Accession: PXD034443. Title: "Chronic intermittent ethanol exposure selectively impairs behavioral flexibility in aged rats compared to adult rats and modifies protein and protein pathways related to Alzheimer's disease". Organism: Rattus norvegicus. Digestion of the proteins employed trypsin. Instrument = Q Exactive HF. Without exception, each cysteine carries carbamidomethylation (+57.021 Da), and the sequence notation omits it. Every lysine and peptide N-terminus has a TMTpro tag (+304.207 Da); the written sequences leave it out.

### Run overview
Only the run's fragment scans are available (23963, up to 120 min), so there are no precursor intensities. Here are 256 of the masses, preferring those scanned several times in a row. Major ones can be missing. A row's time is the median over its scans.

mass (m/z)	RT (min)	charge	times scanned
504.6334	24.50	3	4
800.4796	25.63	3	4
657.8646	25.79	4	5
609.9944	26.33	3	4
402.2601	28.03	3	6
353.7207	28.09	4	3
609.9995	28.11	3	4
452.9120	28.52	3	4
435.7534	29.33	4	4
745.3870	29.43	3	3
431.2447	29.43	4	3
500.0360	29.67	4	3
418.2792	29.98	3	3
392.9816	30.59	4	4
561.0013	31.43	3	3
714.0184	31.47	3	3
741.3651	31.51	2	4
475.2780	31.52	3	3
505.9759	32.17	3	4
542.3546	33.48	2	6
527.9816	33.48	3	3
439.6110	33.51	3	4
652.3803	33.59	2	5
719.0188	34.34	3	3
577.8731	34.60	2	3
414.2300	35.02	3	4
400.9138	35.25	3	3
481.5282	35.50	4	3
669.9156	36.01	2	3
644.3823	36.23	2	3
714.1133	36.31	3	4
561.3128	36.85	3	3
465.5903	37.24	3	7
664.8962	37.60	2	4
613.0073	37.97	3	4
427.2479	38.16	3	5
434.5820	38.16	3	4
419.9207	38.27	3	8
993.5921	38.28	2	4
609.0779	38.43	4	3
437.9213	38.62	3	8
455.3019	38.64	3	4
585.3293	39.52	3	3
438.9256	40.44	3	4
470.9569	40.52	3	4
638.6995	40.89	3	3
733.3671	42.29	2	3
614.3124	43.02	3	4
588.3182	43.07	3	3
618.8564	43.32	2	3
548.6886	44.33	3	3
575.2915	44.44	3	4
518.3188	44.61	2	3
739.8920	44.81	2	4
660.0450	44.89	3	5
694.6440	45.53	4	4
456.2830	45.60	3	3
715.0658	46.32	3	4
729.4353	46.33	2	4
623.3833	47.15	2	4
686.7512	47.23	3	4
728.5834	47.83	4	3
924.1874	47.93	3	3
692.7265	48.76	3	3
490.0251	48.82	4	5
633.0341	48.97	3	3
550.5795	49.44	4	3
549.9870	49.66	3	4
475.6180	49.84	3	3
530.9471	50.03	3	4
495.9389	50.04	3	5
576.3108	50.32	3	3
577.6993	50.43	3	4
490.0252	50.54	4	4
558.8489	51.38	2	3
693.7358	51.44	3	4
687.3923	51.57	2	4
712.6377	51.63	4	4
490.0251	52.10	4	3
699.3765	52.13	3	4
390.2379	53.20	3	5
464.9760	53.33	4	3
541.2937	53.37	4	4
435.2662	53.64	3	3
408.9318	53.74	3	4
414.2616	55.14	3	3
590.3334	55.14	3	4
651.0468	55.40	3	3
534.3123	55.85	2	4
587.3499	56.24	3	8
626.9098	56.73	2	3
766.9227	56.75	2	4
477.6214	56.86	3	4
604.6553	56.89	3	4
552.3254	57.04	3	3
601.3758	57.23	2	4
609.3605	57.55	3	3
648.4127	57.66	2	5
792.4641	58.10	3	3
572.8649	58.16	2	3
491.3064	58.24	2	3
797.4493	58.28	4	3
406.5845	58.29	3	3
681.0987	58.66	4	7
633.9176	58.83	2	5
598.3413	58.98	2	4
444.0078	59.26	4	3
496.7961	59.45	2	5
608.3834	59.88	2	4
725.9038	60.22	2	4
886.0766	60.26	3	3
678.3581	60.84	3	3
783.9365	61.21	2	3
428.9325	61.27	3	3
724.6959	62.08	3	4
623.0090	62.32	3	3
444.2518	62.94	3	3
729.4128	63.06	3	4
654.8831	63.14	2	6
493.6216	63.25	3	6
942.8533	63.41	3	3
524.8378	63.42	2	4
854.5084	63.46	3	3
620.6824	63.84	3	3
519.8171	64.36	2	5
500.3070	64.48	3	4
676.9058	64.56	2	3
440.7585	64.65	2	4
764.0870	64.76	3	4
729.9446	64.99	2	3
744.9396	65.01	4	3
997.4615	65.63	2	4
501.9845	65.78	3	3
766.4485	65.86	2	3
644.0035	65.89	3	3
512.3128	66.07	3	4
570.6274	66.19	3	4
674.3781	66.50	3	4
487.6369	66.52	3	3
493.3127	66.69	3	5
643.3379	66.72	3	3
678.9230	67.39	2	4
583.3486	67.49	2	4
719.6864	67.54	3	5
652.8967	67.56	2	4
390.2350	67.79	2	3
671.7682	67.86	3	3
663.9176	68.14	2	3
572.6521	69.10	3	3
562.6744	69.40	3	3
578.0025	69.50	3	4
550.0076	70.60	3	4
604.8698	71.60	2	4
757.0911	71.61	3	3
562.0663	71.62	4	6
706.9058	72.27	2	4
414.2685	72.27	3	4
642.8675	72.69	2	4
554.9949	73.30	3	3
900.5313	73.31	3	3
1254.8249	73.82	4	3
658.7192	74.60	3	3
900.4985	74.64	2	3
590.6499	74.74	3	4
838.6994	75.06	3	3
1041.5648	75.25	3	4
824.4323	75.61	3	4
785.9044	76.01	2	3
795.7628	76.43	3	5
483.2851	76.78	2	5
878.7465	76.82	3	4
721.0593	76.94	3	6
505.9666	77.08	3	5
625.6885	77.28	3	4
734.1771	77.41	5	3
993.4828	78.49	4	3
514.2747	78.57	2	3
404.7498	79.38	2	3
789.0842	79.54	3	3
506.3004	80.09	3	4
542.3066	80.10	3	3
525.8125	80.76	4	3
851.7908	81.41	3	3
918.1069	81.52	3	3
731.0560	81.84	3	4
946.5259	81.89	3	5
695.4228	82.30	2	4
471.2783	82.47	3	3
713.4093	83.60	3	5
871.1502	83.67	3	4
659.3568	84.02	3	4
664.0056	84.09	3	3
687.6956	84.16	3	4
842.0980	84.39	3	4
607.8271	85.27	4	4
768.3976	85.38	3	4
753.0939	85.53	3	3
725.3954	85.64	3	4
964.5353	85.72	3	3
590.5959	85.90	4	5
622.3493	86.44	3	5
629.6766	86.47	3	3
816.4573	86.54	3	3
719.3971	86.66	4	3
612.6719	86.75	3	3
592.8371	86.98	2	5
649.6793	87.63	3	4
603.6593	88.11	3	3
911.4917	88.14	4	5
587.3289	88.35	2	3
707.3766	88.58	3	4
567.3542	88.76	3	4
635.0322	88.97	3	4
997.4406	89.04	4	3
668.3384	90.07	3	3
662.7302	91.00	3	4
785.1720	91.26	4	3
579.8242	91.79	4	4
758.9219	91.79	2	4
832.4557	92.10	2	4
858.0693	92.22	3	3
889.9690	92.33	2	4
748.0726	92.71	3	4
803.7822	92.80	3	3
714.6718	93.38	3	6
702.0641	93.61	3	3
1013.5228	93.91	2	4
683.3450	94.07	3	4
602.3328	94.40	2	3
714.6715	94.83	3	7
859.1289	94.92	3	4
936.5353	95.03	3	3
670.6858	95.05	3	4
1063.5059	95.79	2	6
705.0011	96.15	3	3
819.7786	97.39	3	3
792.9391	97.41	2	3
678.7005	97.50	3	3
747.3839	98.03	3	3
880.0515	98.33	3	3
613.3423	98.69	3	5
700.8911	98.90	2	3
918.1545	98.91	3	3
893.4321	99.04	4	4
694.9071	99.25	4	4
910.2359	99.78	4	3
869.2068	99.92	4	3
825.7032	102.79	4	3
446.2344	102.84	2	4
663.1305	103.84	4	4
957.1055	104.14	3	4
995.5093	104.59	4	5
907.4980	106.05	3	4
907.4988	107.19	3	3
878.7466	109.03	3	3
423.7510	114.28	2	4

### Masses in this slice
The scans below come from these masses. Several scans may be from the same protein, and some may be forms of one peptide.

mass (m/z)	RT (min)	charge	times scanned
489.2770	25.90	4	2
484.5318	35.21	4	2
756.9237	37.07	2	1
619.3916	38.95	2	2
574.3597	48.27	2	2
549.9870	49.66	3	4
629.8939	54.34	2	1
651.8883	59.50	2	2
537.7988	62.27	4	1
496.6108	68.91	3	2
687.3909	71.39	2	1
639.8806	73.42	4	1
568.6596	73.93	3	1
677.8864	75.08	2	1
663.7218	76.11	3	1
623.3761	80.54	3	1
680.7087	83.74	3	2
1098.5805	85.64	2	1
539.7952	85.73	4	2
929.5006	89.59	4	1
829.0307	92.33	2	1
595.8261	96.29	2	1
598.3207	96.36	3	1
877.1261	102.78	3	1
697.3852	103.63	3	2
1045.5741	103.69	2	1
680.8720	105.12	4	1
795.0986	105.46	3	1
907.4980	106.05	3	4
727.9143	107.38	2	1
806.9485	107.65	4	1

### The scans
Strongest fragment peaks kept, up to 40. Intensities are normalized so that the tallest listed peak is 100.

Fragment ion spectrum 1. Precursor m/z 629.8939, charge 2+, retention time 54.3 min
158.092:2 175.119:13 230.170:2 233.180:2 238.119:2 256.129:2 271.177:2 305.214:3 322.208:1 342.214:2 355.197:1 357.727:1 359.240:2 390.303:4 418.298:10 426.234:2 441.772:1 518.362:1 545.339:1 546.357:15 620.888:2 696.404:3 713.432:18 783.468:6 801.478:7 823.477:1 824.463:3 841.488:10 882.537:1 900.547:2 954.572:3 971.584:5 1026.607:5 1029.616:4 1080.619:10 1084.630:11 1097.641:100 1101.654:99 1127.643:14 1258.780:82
Best candidate: LQPASVALR
Probability: 0.99
Runners-up: none in contention
Protein: IQ motif and Sec7 domain ArfGEF 2 (Iqsec2, A0A8I6GKX8)
Ion assignments: 175.12 [y1]; 359.24 [y3]; 545.34 [y5]; 713.43 [y7]; 841.49 [y8]; 418.30 [b1]; 546.36 [b2]; 801.48 [b5]; 900.55 [b6]; 971.58 [b7]; 158.09 [y1-NH3]; 271.18 [y2-NH3]; 342.21 [y3-NH3]; 696.40 [y7-NH3]; 823.48 [y8-H2O]; 824.46 [y8-NH3]; 783.47 [b5-H2O]; 882.54 [b6-H2O]; 390.30 [a1]; 518.36 [a2]; 620.89 [prec-H2O++]; 1258.78 [prec]; 238.12 [int(PAS-H2O)]; 256.13 [int(PAS)]; 355.20 [int(PASV)]; 426.23 [int(PASVA)]; 305.21 [cleaved tag]

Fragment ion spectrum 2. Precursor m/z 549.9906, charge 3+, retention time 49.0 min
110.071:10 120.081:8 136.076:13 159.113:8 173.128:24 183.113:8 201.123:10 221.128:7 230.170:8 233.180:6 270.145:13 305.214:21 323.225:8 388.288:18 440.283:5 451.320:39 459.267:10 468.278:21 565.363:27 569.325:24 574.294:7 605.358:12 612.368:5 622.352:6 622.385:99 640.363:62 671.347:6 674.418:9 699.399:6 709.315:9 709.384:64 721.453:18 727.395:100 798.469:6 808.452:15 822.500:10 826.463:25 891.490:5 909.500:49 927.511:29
Best candidate: YTASVTVGNK
Probability: 0.99
Runners-up: none in contention
Protein: RCG21806 (Rhof, A6J167)
Ion assignments: 451.32 [y1]; 565.36 [y2]; 622.39 [y3]; 721.45 [y4]; 822.50 [y5]; 468.28 [b1]; 569.33 [b2]; 640.36 [b3]; 727.40 [b4]; 826.46 [b5]; 927.51 [b6]; 605.36 [y3-NH3]; 622.35 [b3-H2O]; 709.38 [b4-H2O]; 808.45 [b5-H2O]; 909.50 [b6-H2O]; 440.28 [a1]; 612.37 [a3]; 699.40 [a4]; 798.47 [a5]; 173.13 [int(VT-CO)]; 183.11 [int(VT-H2O)]; 201.12 [int(VT)]; 136.08 [immonium Y]; 305.21 [cleaved tag]

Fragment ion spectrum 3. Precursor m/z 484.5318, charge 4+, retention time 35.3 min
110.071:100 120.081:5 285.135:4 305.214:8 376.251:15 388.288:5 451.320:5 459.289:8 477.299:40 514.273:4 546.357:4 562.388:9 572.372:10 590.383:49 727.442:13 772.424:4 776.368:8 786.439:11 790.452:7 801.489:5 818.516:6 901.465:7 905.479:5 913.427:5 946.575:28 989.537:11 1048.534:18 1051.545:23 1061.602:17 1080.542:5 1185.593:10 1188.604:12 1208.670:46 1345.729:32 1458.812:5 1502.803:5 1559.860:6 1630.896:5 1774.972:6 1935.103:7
Best candidate: ATLHFDQPNRK
Probability: 0.99
Runners-up: none in contention
Protein: RAB11-binding protein RELCH (Relch, A0A8I5ZRA1)
Ion assignments: 451.32 [y1]; 818.52 [y4]; 946.58 [y5]; 1061.60 [y6]; 1208.67 [y7]; 1345.73 [y8]; 1458.81 [y9]; 1559.86 [y10]; 376.25 [b1]; 477.30 [b2]; 590.38 [b3]; 727.44 [b4]; 989.54 [b6]; 801.49 [y4-NH3]; 459.29 [b2-H2O]; 572.37 [b3-H2O]; 562.39 [a3]; 1935.10 [prec]; 285.14 [int(HF)]; 110.07 [immonium H]; 120.08 [immonium F]; 305.21 [cleaved tag]

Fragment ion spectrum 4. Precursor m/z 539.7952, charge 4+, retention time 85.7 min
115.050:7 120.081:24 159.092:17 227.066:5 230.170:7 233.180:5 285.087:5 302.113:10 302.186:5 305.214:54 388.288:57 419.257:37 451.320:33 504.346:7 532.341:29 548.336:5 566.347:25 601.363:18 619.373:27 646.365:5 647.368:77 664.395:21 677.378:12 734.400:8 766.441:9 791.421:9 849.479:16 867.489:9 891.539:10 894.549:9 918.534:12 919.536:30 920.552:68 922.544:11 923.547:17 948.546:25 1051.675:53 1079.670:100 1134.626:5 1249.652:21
Best candidate: NISFT[Dehydrated]VWDVGGQDK
Probability: 0.45
Runners-up: NISFTVWD[Dehydrated]VGGQDK (confidence 0.30)
Protein: ADP-ribosylation factor 3 (Arf3, P61206) (or a close relative), if the peptide is right
Ion assignments under the best match: 451.32 [y1]; 566.35 [y2]; 419.26 [b1]; 532.34 [b2]; 619.37 [b3]; 766.44 [b4]; 849.48 [b5]; 948.55 [b6]; 1134.63 [b7]; 1249.65 [b8]; 548.34 [y2-H2O]; 677.38 [y3-NH3]; 734.40 [y4-NH3]; 791.42 [y5-NH3]; 601.36 [b3-H2O]; 504.35 [a2]; 920.55 [a6]; 120.08 [immonium F]; 159.09 [immonium W]; 305.21 [cleaved tag]

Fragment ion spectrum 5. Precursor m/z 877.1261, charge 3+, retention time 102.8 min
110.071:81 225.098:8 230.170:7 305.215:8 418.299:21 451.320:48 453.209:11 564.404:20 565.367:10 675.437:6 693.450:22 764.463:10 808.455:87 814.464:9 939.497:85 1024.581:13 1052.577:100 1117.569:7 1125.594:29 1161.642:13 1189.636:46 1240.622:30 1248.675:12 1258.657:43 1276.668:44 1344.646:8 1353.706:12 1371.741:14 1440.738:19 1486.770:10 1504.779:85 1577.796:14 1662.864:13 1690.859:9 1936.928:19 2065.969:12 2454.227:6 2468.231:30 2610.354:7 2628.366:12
Best candidate: LFQDMLHSIDWMDEIK
Probability: 0.99
Runners-up: none in contention
Protein: Spectrin beta chain (LOC314251, A6HCB4)
Ion assignments: 451.32 [y1]; 564.40 [y2]; 693.45 [y3]; 1125.59 [y6]; 1240.62 [y7]; 1353.71 [y8]; 1440.74 [y9]; 1577.80 [y10]; 418.30 [b1]; 565.37 [b2]; 808.46 [b4]; 939.50 [b5]; 1052.58 [b6]; 1189.64 [b7]; 1276.67 [b8]; 1504.78 [b10]; 1690.86 [b11]; 1936.93 [b13]; 2065.97 [b14]; 675.44 [y3-H2O]; 1258.66 [b8-H2O]; 1371.74 [b9-H2O]; 1486.77 [b10-H2O]; 1024.58 [a6]; 1161.64 [a7]; 1248.68 [a8]; 1662.86 [a11]; 225.10 [int(HS)]; 453.21 [int(HSID)]; 110.07 [immonium H]; 305.22 [cleaved tag]

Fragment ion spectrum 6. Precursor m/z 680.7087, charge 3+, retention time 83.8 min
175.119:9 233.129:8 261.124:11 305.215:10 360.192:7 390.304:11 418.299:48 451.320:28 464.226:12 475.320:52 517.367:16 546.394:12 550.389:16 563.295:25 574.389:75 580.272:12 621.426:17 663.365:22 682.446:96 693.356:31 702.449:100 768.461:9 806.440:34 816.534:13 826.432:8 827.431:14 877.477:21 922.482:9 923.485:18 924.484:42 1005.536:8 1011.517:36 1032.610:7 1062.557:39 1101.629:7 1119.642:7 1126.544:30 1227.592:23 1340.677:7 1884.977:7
Best candidate: IGVQLTDSPYVVASMR
Probability: 0.99
Runners-up: none in contention
Protein: Phosphoenolpyruvate carboxykinase [GTP], mitochondrial (Pck2, F1LQJ7)
Ion assignments: 175.12 [y1]; 464.23 [y4]; 563.30 [y5]; 922.48 [y8]; 418.30 [b1]; 475.32 [b2]; 574.39 [b3]; 702.45 [b4]; 390.30 [a1]; 546.39 [a3]; 360.19 [int(PYV)]; 305.22 [cleaved tag]

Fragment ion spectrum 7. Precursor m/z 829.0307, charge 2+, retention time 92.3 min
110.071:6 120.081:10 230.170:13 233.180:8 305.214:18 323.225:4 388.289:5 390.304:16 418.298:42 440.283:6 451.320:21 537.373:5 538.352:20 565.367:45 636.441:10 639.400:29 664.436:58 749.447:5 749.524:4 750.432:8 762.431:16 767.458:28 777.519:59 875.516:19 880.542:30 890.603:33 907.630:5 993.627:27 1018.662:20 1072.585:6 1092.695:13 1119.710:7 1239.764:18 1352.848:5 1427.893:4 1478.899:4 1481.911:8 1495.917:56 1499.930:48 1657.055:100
Best candidate: LFVLLQTSK
Probability: 0.99
Runners-up: none in contention
Protein: Ubiquitin carboxyl-terminal hydrolase 47 (Usp47, A0A8I6A571)
Ion assignments: 451.32 [y1]; 538.35 [y2]; 639.40 [y3]; 767.46 [y4]; 880.54 [y5]; 993.63 [y6]; 1092.70 [y7]; 1239.76 [y8]; 418.30 [b1]; 565.37 [b2]; 664.44 [b3]; 777.52 [b4]; 890.60 [b5]; 1018.66 [b6]; 1119.71 [b7]; 749.45 [y4-H2O]; 750.43 [y4-NH3]; 390.30 [a1]; 537.37 [a2]; 636.44 [a3]; 749.52 [a4]; 1657.06 [prec]; 120.08 [immonium F]; 305.21 [cleaved tag]

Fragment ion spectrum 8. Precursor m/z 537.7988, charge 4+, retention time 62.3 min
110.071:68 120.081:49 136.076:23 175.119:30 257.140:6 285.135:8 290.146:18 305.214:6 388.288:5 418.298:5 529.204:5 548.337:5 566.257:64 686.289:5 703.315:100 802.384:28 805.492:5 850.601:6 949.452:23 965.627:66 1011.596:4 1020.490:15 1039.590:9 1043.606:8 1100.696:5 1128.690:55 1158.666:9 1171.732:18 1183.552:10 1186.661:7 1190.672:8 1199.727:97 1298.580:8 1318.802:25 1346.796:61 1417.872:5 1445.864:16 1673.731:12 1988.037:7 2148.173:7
Best candidate: LKDYAFVHFEDR
Probability: 0.99
Runners-up: none in contention
Protein: Heterogeneous nuclear ribonucleoprotein Q (Hnrnpr, Q566E4)
Ion assignments: 175.12 [y1]; 290.15 [y2]; 566.26 [y4]; 703.32 [y5]; 802.38 [y6]; 949.45 [y7]; 1020.49 [y8]; 1183.55 [y9]; 1298.58 [y10]; 418.30 [b1]; 850.60 [b2]; 965.63 [b3]; 1128.69 [b4]; 1199.73 [b5]; 1346.80 [b6]; 1445.86 [b7]; 686.29 [y5-NH3]; 1100.70 [a4]; 1171.73 [a5]; 1318.80 [a6]; 1417.87 [a7]; 2148.17 [prec]; 257.14 [int(HF-CO)]; 285.14 [int(HF)]; 529.20 [int(HFED)]; 548.34 [int(KD)]; 110.07 [immonium H]; 120.08 [immonium F]; 136.08 [immonium Y]; 305.21 [cleaved tag]

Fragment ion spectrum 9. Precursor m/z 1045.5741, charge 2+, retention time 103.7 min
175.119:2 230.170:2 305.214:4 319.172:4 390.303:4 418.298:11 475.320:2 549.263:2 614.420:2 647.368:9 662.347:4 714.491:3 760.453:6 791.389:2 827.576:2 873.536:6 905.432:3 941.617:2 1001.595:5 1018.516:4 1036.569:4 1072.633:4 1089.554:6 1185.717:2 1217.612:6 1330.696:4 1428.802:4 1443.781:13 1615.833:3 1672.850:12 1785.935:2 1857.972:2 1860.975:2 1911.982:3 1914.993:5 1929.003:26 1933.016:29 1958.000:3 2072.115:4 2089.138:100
Best candidate: LGGDLLQALNEITESGR
Probability: 0.99
Runners-up: none in contention
Protein: Integrin beta (Itgb2, A0A9K3Y824)
Ion assignments: 175.12 [y1]; 319.17 [y3]; 549.26 [y5]; 662.35 [y6]; 791.39 [y7]; 905.43 [y8]; 1018.52 [y9]; 1089.55 [y10]; 1217.61 [y11]; 1330.70 [y12]; 1443.78 [y13]; 1615.83 [y15]; 1672.85 [y16]; 418.30 [b1]; 475.32 [b2]; 647.37 [b4]; 760.45 [b5]; 873.54 [b6]; 1001.60 [b7]; 1072.63 [b8]; 1185.72 [b9]; 1428.80 [b11]; 390.30 [a1]; 1036.57 [prec-H2O++]; 305.21 [cleaved tag]

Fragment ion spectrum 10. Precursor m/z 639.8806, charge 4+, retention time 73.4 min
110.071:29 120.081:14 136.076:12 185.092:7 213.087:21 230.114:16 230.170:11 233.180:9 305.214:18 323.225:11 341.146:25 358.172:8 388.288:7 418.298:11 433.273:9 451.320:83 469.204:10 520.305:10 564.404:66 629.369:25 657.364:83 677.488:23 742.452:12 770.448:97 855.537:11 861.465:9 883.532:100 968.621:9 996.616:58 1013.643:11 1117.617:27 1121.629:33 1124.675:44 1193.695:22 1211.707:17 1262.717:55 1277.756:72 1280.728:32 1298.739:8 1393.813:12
Best candidate: QSHLLLQSSLPDQQLLK
Probability: 0.99
Runners-up: none in contention
Protein: Shootin-1 (Shtn1, A0MZ67)
Ion assignments: 451.32 [y1]; 564.40 [y2]; 677.49 [y3]; 433.27 [b1]; 520.31 [b2]; 657.36 [b3]; 770.45 [b4]; 883.53 [b5]; 996.62 [b6]; 1124.68 [b7]; 1211.71 [b8]; 1298.74 [b9]; 1193.70 [b8-H2O]; 1280.73 [b9-H2O]; 1393.81 [b10-H2O]; 629.37 [a3]; 742.45 [a4]; 855.54 [a5]; 968.62 [a6]; 185.09 [int(PD-CO)]; 213.09 [int(PD)]; 341.15 [int(PDQ)]; 469.20 [int(PDQQ)]; 110.07 [immonium H]; 305.21 [cleaved tag]

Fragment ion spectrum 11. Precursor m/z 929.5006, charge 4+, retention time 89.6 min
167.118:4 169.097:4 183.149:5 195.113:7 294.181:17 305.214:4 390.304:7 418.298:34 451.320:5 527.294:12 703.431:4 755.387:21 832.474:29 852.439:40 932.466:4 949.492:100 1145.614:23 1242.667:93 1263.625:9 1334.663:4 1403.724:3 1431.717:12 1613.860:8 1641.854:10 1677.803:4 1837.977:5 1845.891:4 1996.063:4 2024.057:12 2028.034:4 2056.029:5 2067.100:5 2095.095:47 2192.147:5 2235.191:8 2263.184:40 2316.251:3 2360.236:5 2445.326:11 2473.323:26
Best candidate: LPSTEPPPQGRPEFWAPAPLPPVPPPMPPGTR
Probability: 0.90
Runners-up: none in contention
Protein: IQ motif and Sec7 domain ArfGEF 2 (Iqsec2, A0A8I6GKX8)
Ion assignments: 527.29 [y5]; 755.39 [y7]; 852.44 [y8]; 949.49 [y9]; 1145.61 [y11]; 1242.67 [y12]; 418.30 [b1]; 703.43 [b4]; 832.47 [b5]; 1837.98 [b14]; 2024.06 [b15]; 2095.10 [b16]; 2192.15 [b17]; 2263.18 [b18]; 2360.24 [b19]; 2473.32 [b20]; 932.47 [y9-NH3]; 390.30 [a1]; 1996.06 [a15]; 2067.10 [a16]; 2235.19 [a18]; 2445.33 [a20]; 167.12 [int(PP-CO)]; 169.10 [int(AP)]; 195.11 [int(PP)]; 294.18 [int(PPV)]; 305.21 [cleaved tag]

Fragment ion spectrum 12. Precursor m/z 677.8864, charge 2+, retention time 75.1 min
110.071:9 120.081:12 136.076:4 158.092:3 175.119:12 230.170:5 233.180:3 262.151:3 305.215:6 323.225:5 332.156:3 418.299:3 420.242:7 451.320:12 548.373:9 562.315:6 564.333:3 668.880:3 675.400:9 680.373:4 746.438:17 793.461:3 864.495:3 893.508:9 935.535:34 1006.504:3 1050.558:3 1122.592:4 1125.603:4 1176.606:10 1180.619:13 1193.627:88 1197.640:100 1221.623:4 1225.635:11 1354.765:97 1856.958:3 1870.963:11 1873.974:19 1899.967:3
Best candidate: DAALAFLSSR
Probability: 0.99
Runners-up: none in contention
Protein: U5 small nuclear ribonucleoprotein TSSC4 (Tssc4, Q5XIB1)
Ion assignments: 175.12 [y1]; 262.15 [y2]; 680.37 [y6]; 793.46 [y7]; 864.50 [y8]; 935.54 [y9]; 420.24 [b1]; 562.32 [b3]; 675.40 [b4]; 746.44 [b5]; 893.51 [b6]; 158.09 [y1-NH3]; 332.16 [y3-NH3]; 668.88 [prec-H2O++]; 1354.77 [prec]; 120.08 [immonium F]; 305.22 [cleaved tag]

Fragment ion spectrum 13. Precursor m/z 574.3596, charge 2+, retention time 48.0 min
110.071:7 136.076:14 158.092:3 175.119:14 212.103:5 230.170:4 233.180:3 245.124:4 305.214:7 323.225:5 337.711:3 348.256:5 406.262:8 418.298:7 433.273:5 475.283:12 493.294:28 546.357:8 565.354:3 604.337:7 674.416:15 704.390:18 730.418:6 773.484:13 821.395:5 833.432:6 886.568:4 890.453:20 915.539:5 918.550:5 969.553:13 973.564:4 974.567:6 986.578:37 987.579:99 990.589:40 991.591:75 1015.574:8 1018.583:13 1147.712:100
Best candidate: LQQVISR
Probability: 0.90
Runners-up: none in contention
Protein: Spectrin beta chain (LOC314251, A6HCB4)
Ion assignments: 175.12 [y1]; 730.42 [y6]; 418.30 [b1]; 546.36 [b2]; 674.42 [b3]; 773.48 [b4]; 886.57 [b5]; 158.09 [y1-NH3]; 245.12 [y2-NH3]; 565.35 [prec-H2O++]; 1147.71 [prec]; 305.21 [cleaved tag]

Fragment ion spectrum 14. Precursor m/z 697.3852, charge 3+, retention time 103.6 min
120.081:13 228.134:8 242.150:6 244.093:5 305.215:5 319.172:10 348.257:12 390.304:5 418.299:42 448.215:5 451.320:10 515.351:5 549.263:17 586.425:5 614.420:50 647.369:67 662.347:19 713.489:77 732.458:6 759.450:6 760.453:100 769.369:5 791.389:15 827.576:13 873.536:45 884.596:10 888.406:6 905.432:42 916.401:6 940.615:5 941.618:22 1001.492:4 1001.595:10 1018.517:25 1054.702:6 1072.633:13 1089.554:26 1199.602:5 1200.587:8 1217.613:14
Same neutral mass as scan 9, at another charge and at about the same time. Shared peaks include that scan's y3, y5, y6, y7, y8, y9, y10 and y11.
Best candidate: LGGDLLQALNEITESGR
Probability: 0.99
Runners-up: none in contention
Protein: Integrin beta (Itgb2, A0A9K3Y824)
Ion assignments: 319.17 [y3]; 448.22 [y4]; 549.26 [y5]; 662.35 [y6]; 791.39 [y7]; 905.43 [y8]; 1018.52 [y9]; 1089.55 [y10]; 1217.61 [y11]; 418.30 [b1]; 647.37 [b4]; 760.45 [b5]; 873.54 [b6]; 1001.60 [b7]; 1072.63 [b8]; 888.41 [y8-NH3]; 1001.49 [y9-NH3]; 1199.60 [y11-H2O]; 1200.59 [y11-NH3]; 390.30 [a1]; 732.46 [a5]; 228.13 [int(LN)]; 242.15 [int(LQ)]; 244.09 [int(NE)]; 305.22 [cleaved tag]

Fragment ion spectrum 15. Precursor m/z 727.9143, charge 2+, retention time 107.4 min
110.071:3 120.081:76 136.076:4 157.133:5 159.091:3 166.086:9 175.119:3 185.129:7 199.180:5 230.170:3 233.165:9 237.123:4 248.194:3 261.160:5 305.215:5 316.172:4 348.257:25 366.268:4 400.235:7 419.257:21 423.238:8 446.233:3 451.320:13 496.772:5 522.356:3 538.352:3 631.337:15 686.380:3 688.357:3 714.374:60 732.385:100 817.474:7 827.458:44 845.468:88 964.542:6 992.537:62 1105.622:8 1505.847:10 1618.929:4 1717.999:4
Best candidate: NPDTIFILAF
Probability: 0.99
Runners-up: none in contention
Protein: IQ motif and Sec7 domain ArfGEF 2 (Iqsec2, A0A8I6GKX8) (or a close relative)
Ion assignments: 166.09 [y1]; 237.12 [y2]; 419.26 [b1]; 631.34 [b3]; 732.39 [b4]; 845.47 [b5]; 992.54 [b6]; 1105.62 [b7]; 714.37 [b4-H2O]; 827.46 [b5-H2O]; 817.47 [a5]; 964.54 [a6]; 157.13 [int(LA-CO)]; 185.13 [int(LA)]; 233.17 [int(IF-CO)]; 261.16 [int(IF)]; 120.08 [immonium F]; 305.22 [cleaved tag]

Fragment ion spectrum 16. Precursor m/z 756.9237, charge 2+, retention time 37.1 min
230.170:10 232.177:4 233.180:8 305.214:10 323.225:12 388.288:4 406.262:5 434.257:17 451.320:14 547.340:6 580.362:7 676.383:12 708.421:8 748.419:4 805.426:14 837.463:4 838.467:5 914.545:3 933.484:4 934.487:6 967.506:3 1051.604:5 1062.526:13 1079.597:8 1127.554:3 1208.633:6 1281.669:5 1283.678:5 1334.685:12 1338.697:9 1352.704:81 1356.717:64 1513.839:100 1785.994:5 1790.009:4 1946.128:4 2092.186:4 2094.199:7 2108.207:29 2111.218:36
Best candidate: ELEEQEK
Probability: 0.95
Runners-up: none in contention
Protein: Ubiquitin carboxyl-terminal hydrolase 47 (Usp47, A0A8I6A571)
Ion assignments: 451.32 [y1]; 580.36 [y2]; 708.42 [y3]; 837.46 [y4]; 1079.60 [y6]; 434.26 [b1]; 547.34 [b2]; 676.38 [b3]; 805.43 [b4]; 933.48 [b5]; 1062.53 [b6]; 406.26 [a1]; 305.21 [cleaved tag]

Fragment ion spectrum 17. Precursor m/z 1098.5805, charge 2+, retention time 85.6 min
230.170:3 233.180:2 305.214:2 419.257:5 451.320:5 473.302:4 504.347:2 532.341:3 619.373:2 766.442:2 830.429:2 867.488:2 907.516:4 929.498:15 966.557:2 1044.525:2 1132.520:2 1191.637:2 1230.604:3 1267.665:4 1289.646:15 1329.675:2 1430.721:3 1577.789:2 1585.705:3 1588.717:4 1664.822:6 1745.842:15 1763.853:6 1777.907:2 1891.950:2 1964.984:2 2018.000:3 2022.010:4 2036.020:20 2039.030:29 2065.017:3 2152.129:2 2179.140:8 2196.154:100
Best candidate: NISFTVWDVGGQDK, carrying a sodium ion in place of a proton (+21.982 Da) at an undetermined site
Probability: 0.90
Runners-up: none in contention
Protein: ADP-ribosylation factor 3 (Arf3, P61206) (or a close relative)
Ion assignments: 451.32 [y1]; 907.52 [y6]; 1044.53 [y7]; 1230.60 [y8]; 1329.68 [y9]; 1430.72 [y10]; 1577.79 [y11]; 1664.82 [y12]; 1777.91 [y13]; 419.26 [b1]; 532.34 [b2]; 619.37 [b3]; 766.44 [b4]; 867.49 [b5]; 966.56 [b6]; 1289.65 [b8]; 1745.84 [b13]; 504.35 [a2]; 2196.15 [prec]; 305.21 [cleaved tag]

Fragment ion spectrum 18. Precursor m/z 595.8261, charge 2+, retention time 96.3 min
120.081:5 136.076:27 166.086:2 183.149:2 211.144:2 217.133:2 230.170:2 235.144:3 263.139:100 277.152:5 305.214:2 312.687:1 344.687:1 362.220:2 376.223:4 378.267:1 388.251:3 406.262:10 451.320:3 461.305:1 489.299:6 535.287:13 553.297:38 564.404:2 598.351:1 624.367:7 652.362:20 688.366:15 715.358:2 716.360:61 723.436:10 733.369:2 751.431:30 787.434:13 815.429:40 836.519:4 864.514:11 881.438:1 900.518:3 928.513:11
Best candidate: TM[Oxidation]YVLPF
Probability: 0.98
Runners-up: none in contention
Protein: Phosphoenolpyruvate carboxykinase [GTP], mitochondrial (Pck2, F1LQJ7)
Ion assignments: 166.09 [y1]; 263.14 [y2]; 376.22 [y3]; 406.26 [b1]; 553.30 [b2]; 716.36 [b3]; 815.43 [b4]; 928.51 [b5]; 489.30 [b2-CH4SO]; 535.29 [b2-H2O]; 652.36 [b3-CH4SO]; 751.43 [b4-CH4SO]; 864.51 [b5-CH4SO]; 378.27 [a1]; 688.37 [a3]; 787.43 [a4]; 900.52 [a5]; 183.15 [int(LP-CO)]; 211.14 [int(LP)]; 120.08 [immonium F]; 136.08 [immonium Y]; 305.21 [cleaved tag]

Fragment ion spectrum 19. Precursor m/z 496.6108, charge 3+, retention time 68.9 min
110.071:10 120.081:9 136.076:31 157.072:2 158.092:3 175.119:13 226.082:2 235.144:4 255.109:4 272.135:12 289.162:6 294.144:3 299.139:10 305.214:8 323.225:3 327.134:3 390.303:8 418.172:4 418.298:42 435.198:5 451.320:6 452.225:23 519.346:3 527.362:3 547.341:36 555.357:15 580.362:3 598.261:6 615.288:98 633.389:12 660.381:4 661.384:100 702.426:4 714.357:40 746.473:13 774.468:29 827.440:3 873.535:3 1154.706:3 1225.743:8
Best candidate: LENLVYYNR
Probability: 0.99
Runners-up: none in contention
Protein: CaM kinase-like vesicle-associated protein (Camkv, Q63092)
Ion assignments: 175.12 [y1]; 289.16 [y2]; 452.23 [y3]; 615.29 [y4]; 714.36 [y5]; 827.44 [y6]; 418.30 [b1]; 547.34 [b2]; 661.38 [b3]; 774.47 [b4]; 873.54 [b5]; 158.09 [y1-NH3]; 272.14 [y2-NH3]; 435.20 [y3-NH3]; 598.26 [y4-NH3]; 390.30 [a1]; 519.35 [a2]; 633.39 [a3]; 746.47 [a4]; 299.14 [int(YY-CO)]; 327.13 [int(YY)]; 136.08 [immonium Y]; 305.21 [cleaved tag]

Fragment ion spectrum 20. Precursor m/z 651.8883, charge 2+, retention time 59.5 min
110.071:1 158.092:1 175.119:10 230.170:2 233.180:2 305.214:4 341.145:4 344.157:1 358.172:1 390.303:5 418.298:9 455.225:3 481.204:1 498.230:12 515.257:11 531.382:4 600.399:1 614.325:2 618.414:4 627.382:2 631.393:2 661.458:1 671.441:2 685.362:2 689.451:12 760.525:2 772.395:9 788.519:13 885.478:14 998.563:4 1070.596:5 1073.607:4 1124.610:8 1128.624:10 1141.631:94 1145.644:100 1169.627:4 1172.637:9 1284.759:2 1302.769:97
Best candidate: LLSAVPGGER
Probability: 0.99
Runners-up: none in contention
Protein: IQ motif and Sec7 domain ArfGEF 2 (Iqsec2, A0A8I6GKX8)
Ion assignments: 175.12 [y1]; 515.26 [y5]; 614.33 [y6]; 685.36 [y7]; 772.40 [y8]; 885.48 [y9]; 418.30 [b1]; 531.38 [b2]; 618.41 [b3]; 689.45 [b4]; 788.52 [b5]; 158.09 [y1-NH3]; 344.16 [y3-NH3]; 498.23 [y5-NH3]; 600.40 [b3-H2O]; 671.44 [b4-H2O]; 390.30 [a1]; 661.46 [a4]; 760.53 [a5]; 1302.77 [prec]; 341.15 [int(PGGE)]; 305.21 [cleaved tag]

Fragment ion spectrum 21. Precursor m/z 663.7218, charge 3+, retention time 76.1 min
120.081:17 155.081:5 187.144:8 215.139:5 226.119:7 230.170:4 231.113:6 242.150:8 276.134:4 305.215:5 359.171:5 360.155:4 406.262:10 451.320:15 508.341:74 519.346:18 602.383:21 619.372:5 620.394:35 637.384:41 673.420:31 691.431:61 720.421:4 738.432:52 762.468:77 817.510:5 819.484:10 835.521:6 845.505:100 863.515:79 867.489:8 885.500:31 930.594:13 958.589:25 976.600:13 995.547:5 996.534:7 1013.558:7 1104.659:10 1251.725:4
Best candidate: TITAATLQFTEGK
Probability: 0.99
Runners-up: none in contention
Protein: Spectrin beta chain (LOC314251, A6HCB4)
Ion assignments: 451.32 [y1]; 508.34 [y2]; 637.38 [y3]; 738.43 [y4]; 885.50 [y5]; 1013.56 [y6]; 406.26 [b1]; 519.35 [b2]; 620.39 [b3]; 691.43 [b4]; 762.47 [b5]; 863.52 [b6]; 976.60 [b7]; 1104.66 [b8]; 1251.73 [b9]; 619.37 [y3-H2O]; 720.42 [y4-H2O]; 867.49 [y5-H2O]; 995.55 [y6-H2O]; 996.53 [y6-NH3]; 602.38 [b3-H2O]; 673.42 [b4-H2O]; 845.51 [b6-H2O]; 958.59 [b7-H2O]; 835.52 [a6]; 187.14 [int(IT-CO)]; 215.14 [int(IT)]; 242.15 [int(LQ)]; 276.13 [int(QF)]; 120.08 [immonium F]; 305.22 [cleaved tag]

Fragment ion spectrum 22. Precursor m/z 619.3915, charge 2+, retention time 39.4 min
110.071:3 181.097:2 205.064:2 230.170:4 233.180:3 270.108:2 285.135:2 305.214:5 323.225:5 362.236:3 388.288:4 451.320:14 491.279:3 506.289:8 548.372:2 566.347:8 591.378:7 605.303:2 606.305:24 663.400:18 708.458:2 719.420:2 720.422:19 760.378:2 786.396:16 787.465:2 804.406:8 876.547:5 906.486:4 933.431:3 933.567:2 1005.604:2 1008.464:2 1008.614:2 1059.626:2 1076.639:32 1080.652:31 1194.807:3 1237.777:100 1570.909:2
Best candidate: GPAGSLK
Probability: 0.90
Runners-up: none in contention
Protein: Ubiquitin carboxyl-terminal hydrolase 47 (Usp47, A0A8I6A571)
Ion assignments: 451.32 [y1]; 708.46 [y4]; 876.55 [y6]; 362.24 [b1]; 787.47 [b6]; 1237.78 [prec]; 305.21 [cleaved tag]

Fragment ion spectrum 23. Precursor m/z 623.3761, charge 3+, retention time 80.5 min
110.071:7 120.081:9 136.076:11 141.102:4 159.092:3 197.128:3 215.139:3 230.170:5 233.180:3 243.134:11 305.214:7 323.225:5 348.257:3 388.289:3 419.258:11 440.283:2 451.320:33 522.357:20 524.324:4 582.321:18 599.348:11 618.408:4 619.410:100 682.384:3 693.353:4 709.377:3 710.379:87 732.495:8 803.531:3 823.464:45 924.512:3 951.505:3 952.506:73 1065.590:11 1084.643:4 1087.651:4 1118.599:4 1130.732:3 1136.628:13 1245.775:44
Best candidate: NYQLELALPAK
Probability: 0.99
Runners-up: none in contention
Protein: RNA helicase (Rig1, A0A8I6GKW7)
Ion assignments: 451.32 [y1]; 522.36 [y2]; 619.41 [y3]; 732.50 [y4]; 803.53 [y5]; 419.26 [b1]; 582.32 [b2]; 710.38 [b3]; 823.46 [b4]; 952.51 [b5]; 1065.59 [b6]; 1136.63 [b7]; 693.35 [b3-NH3]; 682.38 [a3]; 924.51 [a5]; 215.14 [int(LE-CO)]; 243.13 [int(LE)]; 136.08 [immonium Y]; 305.21 [cleaved tag]

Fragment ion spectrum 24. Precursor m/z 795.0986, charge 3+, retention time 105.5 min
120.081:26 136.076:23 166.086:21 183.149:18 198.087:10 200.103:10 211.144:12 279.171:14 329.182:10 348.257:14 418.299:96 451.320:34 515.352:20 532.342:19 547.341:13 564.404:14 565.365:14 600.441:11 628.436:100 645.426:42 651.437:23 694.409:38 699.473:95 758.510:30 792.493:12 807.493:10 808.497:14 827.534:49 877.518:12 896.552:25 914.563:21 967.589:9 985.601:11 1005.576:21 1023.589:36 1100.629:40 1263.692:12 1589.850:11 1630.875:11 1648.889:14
Best candidate: LPLAQSADYGTNLQTVQLF
Probability: 0.99
Runners-up: none in contention
Protein: Spectrin beta chain (LOC314251, A6HCB4)
Ion assignments: 166.09 [y1]; 279.17 [y2]; 418.30 [b1]; 515.35 [b2]; 628.44 [b3]; 699.47 [b4]; 827.53 [b5]; 914.56 [b6]; 985.60 [b7]; 1100.63 [b8]; 1263.69 [b9]; 1648.89 [b13]; 896.55 [b6-H2O]; 967.59 [b7-H2O]; 1630.88 [b13-H2O]; 600.44 [a3]; 183.15 [int(PL-CO)]; 200.10 [int(AQ)]; 211.14 [int(PL)]; 329.18 [int(TNL)]; 120.08 [immonium F]; 136.08 [immonium Y]

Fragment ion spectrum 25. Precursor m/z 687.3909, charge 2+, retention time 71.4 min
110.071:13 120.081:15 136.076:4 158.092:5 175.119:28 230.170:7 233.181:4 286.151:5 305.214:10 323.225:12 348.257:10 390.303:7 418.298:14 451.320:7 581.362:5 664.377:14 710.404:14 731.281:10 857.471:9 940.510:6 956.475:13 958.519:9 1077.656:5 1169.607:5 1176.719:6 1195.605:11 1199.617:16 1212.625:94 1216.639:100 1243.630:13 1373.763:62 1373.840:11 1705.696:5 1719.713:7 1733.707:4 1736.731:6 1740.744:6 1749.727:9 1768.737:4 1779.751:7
Best candidate: IYEFTLQR
Probability: 0.99
Runners-up: none in contention
Protein: Unconventional myosin-Ib (Myo1b, Q05096)
Ion assignments: 175.12 [y1]; 664.38 [y5]; 956.48 [y7]; 418.30 [b1]; 581.36 [b2]; 710.40 [b3]; 857.47 [b4]; 958.52 [b5]; 158.09 [y1-NH3]; 286.15 [y2-NH3]; 940.51 [b5-H2O]; 390.30 [a1]; 120.08 [immonium F]; 136.08 [immonium Y]; 305.21 [cleaved tag]

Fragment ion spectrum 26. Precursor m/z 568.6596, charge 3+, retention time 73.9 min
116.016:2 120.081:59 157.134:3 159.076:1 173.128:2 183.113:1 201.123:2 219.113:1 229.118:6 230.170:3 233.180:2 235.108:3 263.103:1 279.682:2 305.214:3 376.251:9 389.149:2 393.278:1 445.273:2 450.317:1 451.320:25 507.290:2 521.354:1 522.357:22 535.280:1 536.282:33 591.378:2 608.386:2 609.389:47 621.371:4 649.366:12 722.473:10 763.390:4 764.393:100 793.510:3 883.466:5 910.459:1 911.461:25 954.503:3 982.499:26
Best candidate: ACIDFAISAK
Probability: 0.99
Runners-up: none in contention
Protein: Voltage-dependent R-type calcium channel subunit alpha-1E (Cacna1e, Q07652) (or a close relative)
Ion assignments: 451.32 [y1]; 522.36 [y2]; 609.39 [y3]; 722.47 [y4]; 793.51 [y5]; 376.25 [b1]; 536.28 [b2]; 649.37 [b3]; 764.39 [b4]; 911.46 [b5]; 982.50 [b6]; 591.38 [y3-H2O]; 621.37 [a3]; 883.47 [a5]; 954.50 [a6]; 159.08 [int(SA)]; 173.13 [int(IS-CO)]; 183.11 [int(IS-H2O)]; 201.12 [int(IS)]; 219.11 [int(FA)]; 229.12 [int(ID)]; 235.11 [int(DF-CO)]; 263.10 [int(DF)]; 389.15 [int(CID)]; 120.08 [immonium F]; 305.21 [cleaved tag]

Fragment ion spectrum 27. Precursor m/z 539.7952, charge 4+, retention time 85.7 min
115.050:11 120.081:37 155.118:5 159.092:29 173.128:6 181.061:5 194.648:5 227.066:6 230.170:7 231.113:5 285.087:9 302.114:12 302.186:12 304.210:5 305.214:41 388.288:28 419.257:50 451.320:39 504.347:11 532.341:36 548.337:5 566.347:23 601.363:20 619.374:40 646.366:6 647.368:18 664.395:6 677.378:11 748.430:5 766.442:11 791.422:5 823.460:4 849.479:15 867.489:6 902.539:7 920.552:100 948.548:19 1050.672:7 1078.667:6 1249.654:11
Relative to scan 17, the neutral mass is about 39.99 Da lighter. The peaks in common include that scan's b1, b2, b3, b4, b5 and y1. Shifted by that mass: scan 17's b8 to 1249.65.
Best candidate: NISFTVWD[Dehydrated]VGGQDK
Probability: 0.50
Runners-up: NISFT[Dehydrated]VWDVGGQDK (confidence 0.30)
Protein: ADP-ribosylation factor 3 (Arf3, P61206) (or a close relative), if the peptide is right
Ion assignments under the best match: 451.32 [y1]; 566.35 [y2]; 419.26 [b1]; 532.34 [b2]; 619.37 [b3]; 766.44 [b4]; 867.49 [b5]; 1249.65 [b8]; 548.34 [y2-H2O]; 677.38 [y3-NH3]; 791.42 [y5-NH3]; 601.36 [b3-H2O]; 748.43 [b4-H2O]; 849.48 [b5-H2O]; 948.55 [b6-H2O]; 504.35 [a2]; 115.05 [int(GG)]; 120.08 [immonium F]; 159.09 [immonium W]; 305.21 [cleaved tag]

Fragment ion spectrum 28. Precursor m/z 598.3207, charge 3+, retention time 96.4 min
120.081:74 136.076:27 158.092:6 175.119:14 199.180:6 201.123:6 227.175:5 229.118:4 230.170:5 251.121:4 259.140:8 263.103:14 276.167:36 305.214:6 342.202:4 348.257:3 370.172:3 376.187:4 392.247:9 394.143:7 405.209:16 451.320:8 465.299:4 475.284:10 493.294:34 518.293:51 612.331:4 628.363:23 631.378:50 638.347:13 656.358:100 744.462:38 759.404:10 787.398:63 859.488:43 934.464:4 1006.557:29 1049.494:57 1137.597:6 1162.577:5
Best candidate: STYMFDLLLETR
Probability: 0.99
Runners-up: none in contention
Protein: Ubiquitin carboxyl-terminal hydrolase 47 (Usp47, A0A8I6A571)
Ion assignments: 175.12 [y1]; 276.17 [y2]; 405.21 [y3]; 518.29 [y4]; 631.38 [y5]; 744.46 [y6]; 859.49 [y7]; 1006.56 [y8]; 1137.60 [y9]; 392.25 [b1]; 493.29 [b2]; 656.36 [b3]; 787.40 [b4]; 934.46 [b5]; 1049.49 [b6]; 1162.58 [b7]; 158.09 [y1-NH3]; 259.14 [y2-NH3]; 475.28 [b2-H2O]; 638.35 [b3-H2O]; 465.30 [a2]; 628.36 [a3]; 759.40 [a4]; 199.18 [int(LL-CO)]; 201.12 [int(DL-CO)]; 227.18 [int(LL)]; 229.12 [int(DL)]; 263.10 [int(FD)]; 342.20 [int(DLL)]; 376.19 [int(FDL)]; 394.14 [int(MFD)]; 120.08 [immonium F]; 136.08 [immonium Y]; 305.21 [cleaved tag]

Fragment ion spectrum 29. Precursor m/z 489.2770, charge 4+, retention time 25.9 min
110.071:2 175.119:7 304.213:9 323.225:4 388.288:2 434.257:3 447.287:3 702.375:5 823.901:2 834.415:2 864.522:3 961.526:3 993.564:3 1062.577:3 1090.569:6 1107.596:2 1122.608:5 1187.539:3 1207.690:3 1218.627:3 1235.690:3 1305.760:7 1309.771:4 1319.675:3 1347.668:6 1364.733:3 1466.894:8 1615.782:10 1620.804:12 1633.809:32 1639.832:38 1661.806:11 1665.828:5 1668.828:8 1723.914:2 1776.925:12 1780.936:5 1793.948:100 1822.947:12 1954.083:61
Best candidate: ERELEEQEKR
Probability: 0.90
Runners-up: none in contention
Protein: Ubiquitin carboxyl-terminal hydrolase 47 (Usp47, A0A8I6A571)
Ion assignments: 175.12 [y1]; 304.21 [y2++]; 864.52 [y4]; 993.56 [y5]; 1122.61 [y6]; 1235.69 [y7]; 1364.73 [y8]; 434.26 [b1]; 961.53 [b5]; 1090.57 [b6]; 1218.63 [b7]; 1347.67 [b8]; 702.38 [b3-NH3]; 1062.58 [a6]; 1319.68 [a8]; 1954.08 [prec]

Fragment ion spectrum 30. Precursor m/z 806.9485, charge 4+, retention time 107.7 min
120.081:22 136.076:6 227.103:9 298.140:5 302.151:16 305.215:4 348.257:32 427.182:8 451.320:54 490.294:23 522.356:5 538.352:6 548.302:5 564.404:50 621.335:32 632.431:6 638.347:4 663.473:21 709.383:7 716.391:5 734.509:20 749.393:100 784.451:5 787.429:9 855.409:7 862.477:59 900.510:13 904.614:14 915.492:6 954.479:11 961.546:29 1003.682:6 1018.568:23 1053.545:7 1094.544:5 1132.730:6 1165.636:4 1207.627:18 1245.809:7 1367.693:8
Best candidate: NAMQIVGFSDPEAESVLEVVAAVLK
Probability: 0.99
Runners-up: none in contention
Protein: Unconventional myosin-Ib (Myo1b, Q05096)
Ion assignments: 451.32 [y1]; 564.40 [y2]; 663.47 [y3]; 734.51 [y4]; 904.61 [y6]; 1003.68 [y7]; 1132.73 [y8]; 1245.81 [y9]; 490.29 [b2]; 621.34 [b3]; 749.39 [b4]; 862.48 [b5]; 961.55 [b6]; 1018.57 [b7]; 1165.64 [b8]; 1367.69 [b10]; 227.10 [int(PE)]; 298.14 [int(PEA)]; 427.18 [int(PEAE)]; 120.08 [immonium F]; 305.22 [cleaved tag]

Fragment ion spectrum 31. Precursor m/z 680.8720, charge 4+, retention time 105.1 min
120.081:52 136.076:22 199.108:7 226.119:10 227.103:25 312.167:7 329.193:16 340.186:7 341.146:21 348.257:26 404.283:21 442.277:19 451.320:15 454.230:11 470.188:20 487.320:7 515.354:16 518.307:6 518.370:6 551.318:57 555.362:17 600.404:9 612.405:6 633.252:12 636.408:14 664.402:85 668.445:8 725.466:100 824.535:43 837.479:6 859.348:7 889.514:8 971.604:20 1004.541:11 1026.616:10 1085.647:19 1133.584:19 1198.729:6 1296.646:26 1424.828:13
Best candidate: VM[Oxidation]IPQDEYPEINFVGLLIGPR
Probability: 0.99
Runners-up: none in contention
Protein: Splicing factor 1 (Sf1, F1LM37)
Ion assignments: 329.19 [y3]; 442.28 [y4]; 555.36 [y5]; 668.45 [y6]; 725.47 [y7]; 824.54 [y8]; 971.60 [y9]; 1085.65 [y10]; 1198.73 [y11]; 1424.83 [y13]; 404.28 [b1]; 551.32 [b2]; 664.40 [b3]; 889.51 [b5]; 1004.54 [b6]; 1133.58 [b7]; 1296.65 [b8]; 312.17 [y3-NH3]; 487.32 [b2-CH4SO]; 600.40 [b3-CH4SO]; 636.41 [a3]; 199.11 [int(PE-CO)]; 226.12 [int(PQ)]; 227.10 [int(PE)]; 340.19 [int(PEI)]; 341.15 [int(PQD)]; 454.23 [int(IPQD)]; 470.19 [int(PQDE)]; 633.25 [int(PQDEY)]; 120.08 [immonium F]; 136.08 [immonium Y]

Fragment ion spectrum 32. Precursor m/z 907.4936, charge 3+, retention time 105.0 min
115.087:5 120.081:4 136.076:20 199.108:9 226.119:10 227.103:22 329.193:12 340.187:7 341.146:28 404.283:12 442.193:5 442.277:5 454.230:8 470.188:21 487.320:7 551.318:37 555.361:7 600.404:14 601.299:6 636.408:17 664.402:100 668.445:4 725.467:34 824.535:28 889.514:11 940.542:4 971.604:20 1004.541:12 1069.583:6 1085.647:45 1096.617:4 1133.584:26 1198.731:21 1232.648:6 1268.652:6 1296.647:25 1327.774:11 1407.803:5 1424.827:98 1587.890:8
Same neutral mass as scan 31, at another charge and at about the same time. Recurring here: that scan's y5, y6, y7, y8, y9, y10, y11 and y13.
Best candidate: VM[Oxidation]IPQDEYPEINFVGLLIGPR
Probability: 0.99
Runners-up: none in contention
Protein: Splicing factor 1 (Sf1, F1LM37)
Ion assignments: 329.19 [y3]; 442.28 [y4]; 555.36 [y5]; 668.45 [y6]; 725.47 [y7]; 824.54 [y8]; 971.60 [y9]; 1085.65 [y10]; 1198.73 [y11]; 1327.77 [y12]; 1424.83 [y13]; 1587.89 [y14]; 404.28 [b1]; 551.32 [b2]; 664.40 [b3]; 889.51 [b5]; 1004.54 [b6]; 1133.58 [b7]; 1296.65 [b8]; 1407.80 [y13-NH3]; 487.32 [b2-CH4SO]; 600.40 [b3-CH4SO]; 940.54 [b6-CH4SO]; 1069.58 [b7-CH4SO]; 1232.65 [b8-CH4SO]; 636.41 [a3]; 1268.65 [a8]; 199.11 [int(PE-CO)]; 226.12 [int(PQ)]; 227.10 [int(PE)]; 340.19 [int(PEI)]; 341.15 [int(PQD)]; 454.23 [int(IPQD)]; 470.19 [int(PQDE)]; 601.30 [int(PEINF)]; 120.08 [immonium F]; 136.08 [immonium Y]

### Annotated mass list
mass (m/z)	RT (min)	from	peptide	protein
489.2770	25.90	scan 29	ERELEEQEKR	Usp47
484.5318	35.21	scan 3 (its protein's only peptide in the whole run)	ATLHFDQPNRK	Relch (rests on one peptide)
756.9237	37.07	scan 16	ELEEQEK	Usp47
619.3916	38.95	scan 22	GPAGSLK	Usp47
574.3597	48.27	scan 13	LQQVISR	Spectrin beta chain (A6HCB4)
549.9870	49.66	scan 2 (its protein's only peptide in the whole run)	YTASVTVGNK	Rhof (rests on one peptide)
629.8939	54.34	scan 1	LQPASVALR	Iqsec2
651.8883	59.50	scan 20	LLSAVPGGER	Iqsec2
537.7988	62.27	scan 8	LKDYAFVHFEDR	Hnrnpr
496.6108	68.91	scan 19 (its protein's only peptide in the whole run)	LENLVYYNR	Camkv (rests on one peptide)
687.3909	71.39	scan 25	IYEFTLQR	Myo1b
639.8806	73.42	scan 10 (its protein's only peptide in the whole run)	QSHLLLQSSLPDQQLLK	Shtn1 (rests on one peptide)
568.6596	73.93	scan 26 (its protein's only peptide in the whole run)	ACIDFAISAK	Cacna1e (or a close relative) (rests on one peptide)
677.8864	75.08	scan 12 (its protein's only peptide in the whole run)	DAALAFLSSR	Tssc4 (rests on one peptide)
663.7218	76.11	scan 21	TITAATLQFTEGK	Spectrin beta chain (A6HCB4)
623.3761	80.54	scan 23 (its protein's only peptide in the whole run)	NYQLELALPAK	Rig1 (rests on one peptide)
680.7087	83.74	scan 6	IGVQLTDSPYVVASMR	Pck2
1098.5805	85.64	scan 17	NISFTVWDVGGQDK + a sodium ion in place of a proton (+21.982 Da) (site open)	Arf3 (or a close relative)
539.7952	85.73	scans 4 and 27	NISFTVWD[Dehydrated]VGGQDK (uncertain)	Arf3 (or a close relative), if the peptide is right
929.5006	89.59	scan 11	LPSTEPPPQGRPEFWAPAPLPPVPPPMPPGTR	Iqsec2
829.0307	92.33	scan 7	LFVLLQTSK	Usp47
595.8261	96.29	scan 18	TM[Oxidation]YVLPF	Pck2
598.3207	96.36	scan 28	STYMFDLLLETR	Usp47
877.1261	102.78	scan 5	LFQDMLHSIDWMDEIK	Spectrin beta chain (A6HCB4)
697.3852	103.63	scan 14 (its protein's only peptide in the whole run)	LGGDLLQALNEITESGR	Itgb2 (rests on one peptide)
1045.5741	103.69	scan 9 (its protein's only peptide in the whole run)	LGGDLLQALNEITESGR	Itgb2 (rests on one peptide)
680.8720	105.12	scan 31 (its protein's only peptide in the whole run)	VM[Oxidation]IPQDEYPEINFVGLLIGPR	Sf1 (rests on one peptide)
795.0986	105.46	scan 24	LPLAQSADYGTNLQTVQLF	Spectrin beta chain (A6HCB4)
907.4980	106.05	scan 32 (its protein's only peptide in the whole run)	VM[Oxidation]IPQDEYPEINFVGLLIGPR	Sf1 (rests on one peptide)
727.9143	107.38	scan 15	NPDTIFILAF	Iqsec2 (or a close relative)
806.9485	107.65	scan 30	NAMQIVGFSDPEAESVLEVVAAVLK	Myo1b

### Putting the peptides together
- Scans 1, 11, 15 and 20: 4 peptides of IQ motif and Sec7 domain ArfGEF 2 (Iqsec2, A0A8I6GKX8). These scans cover residues 298-306, 532-563, 877-886 and 1046-1055 of its 1488 residues. 1 of the peptides could also come from a close relative.
- Scans 5, 13, 21 and 24: 4 peptides of Spectrin beta chain (LOC314251, A6HCB4). These scans cover residues 533-548, 586-598, 1508-1526 and 1994-2000 of its 2347 residues.
- Scans 6 and 18: 2 peptides of Phosphoenolpyruvate carboxykinase [GTP], mitochondrial (Pck2, F1LQJ7). These scans cover residues 183-189 and 201-216 of its 667 residues.
- Scans 7, 16, 22, 28 and 29: 5 peptides of Ubiquitin carboxyl-terminal hydrolase 47 (Usp47, A0A8I6A571). These scans cover residues 239-247, 609-618, 709-720 and 881-887 of its 1395 residues.
- Scans 25 and 30: 2 peptides of Unconventional myosin-Ib (Myo1b, Q05096). These scans cover residues 256-280 and 869-876 of its 1136 residues.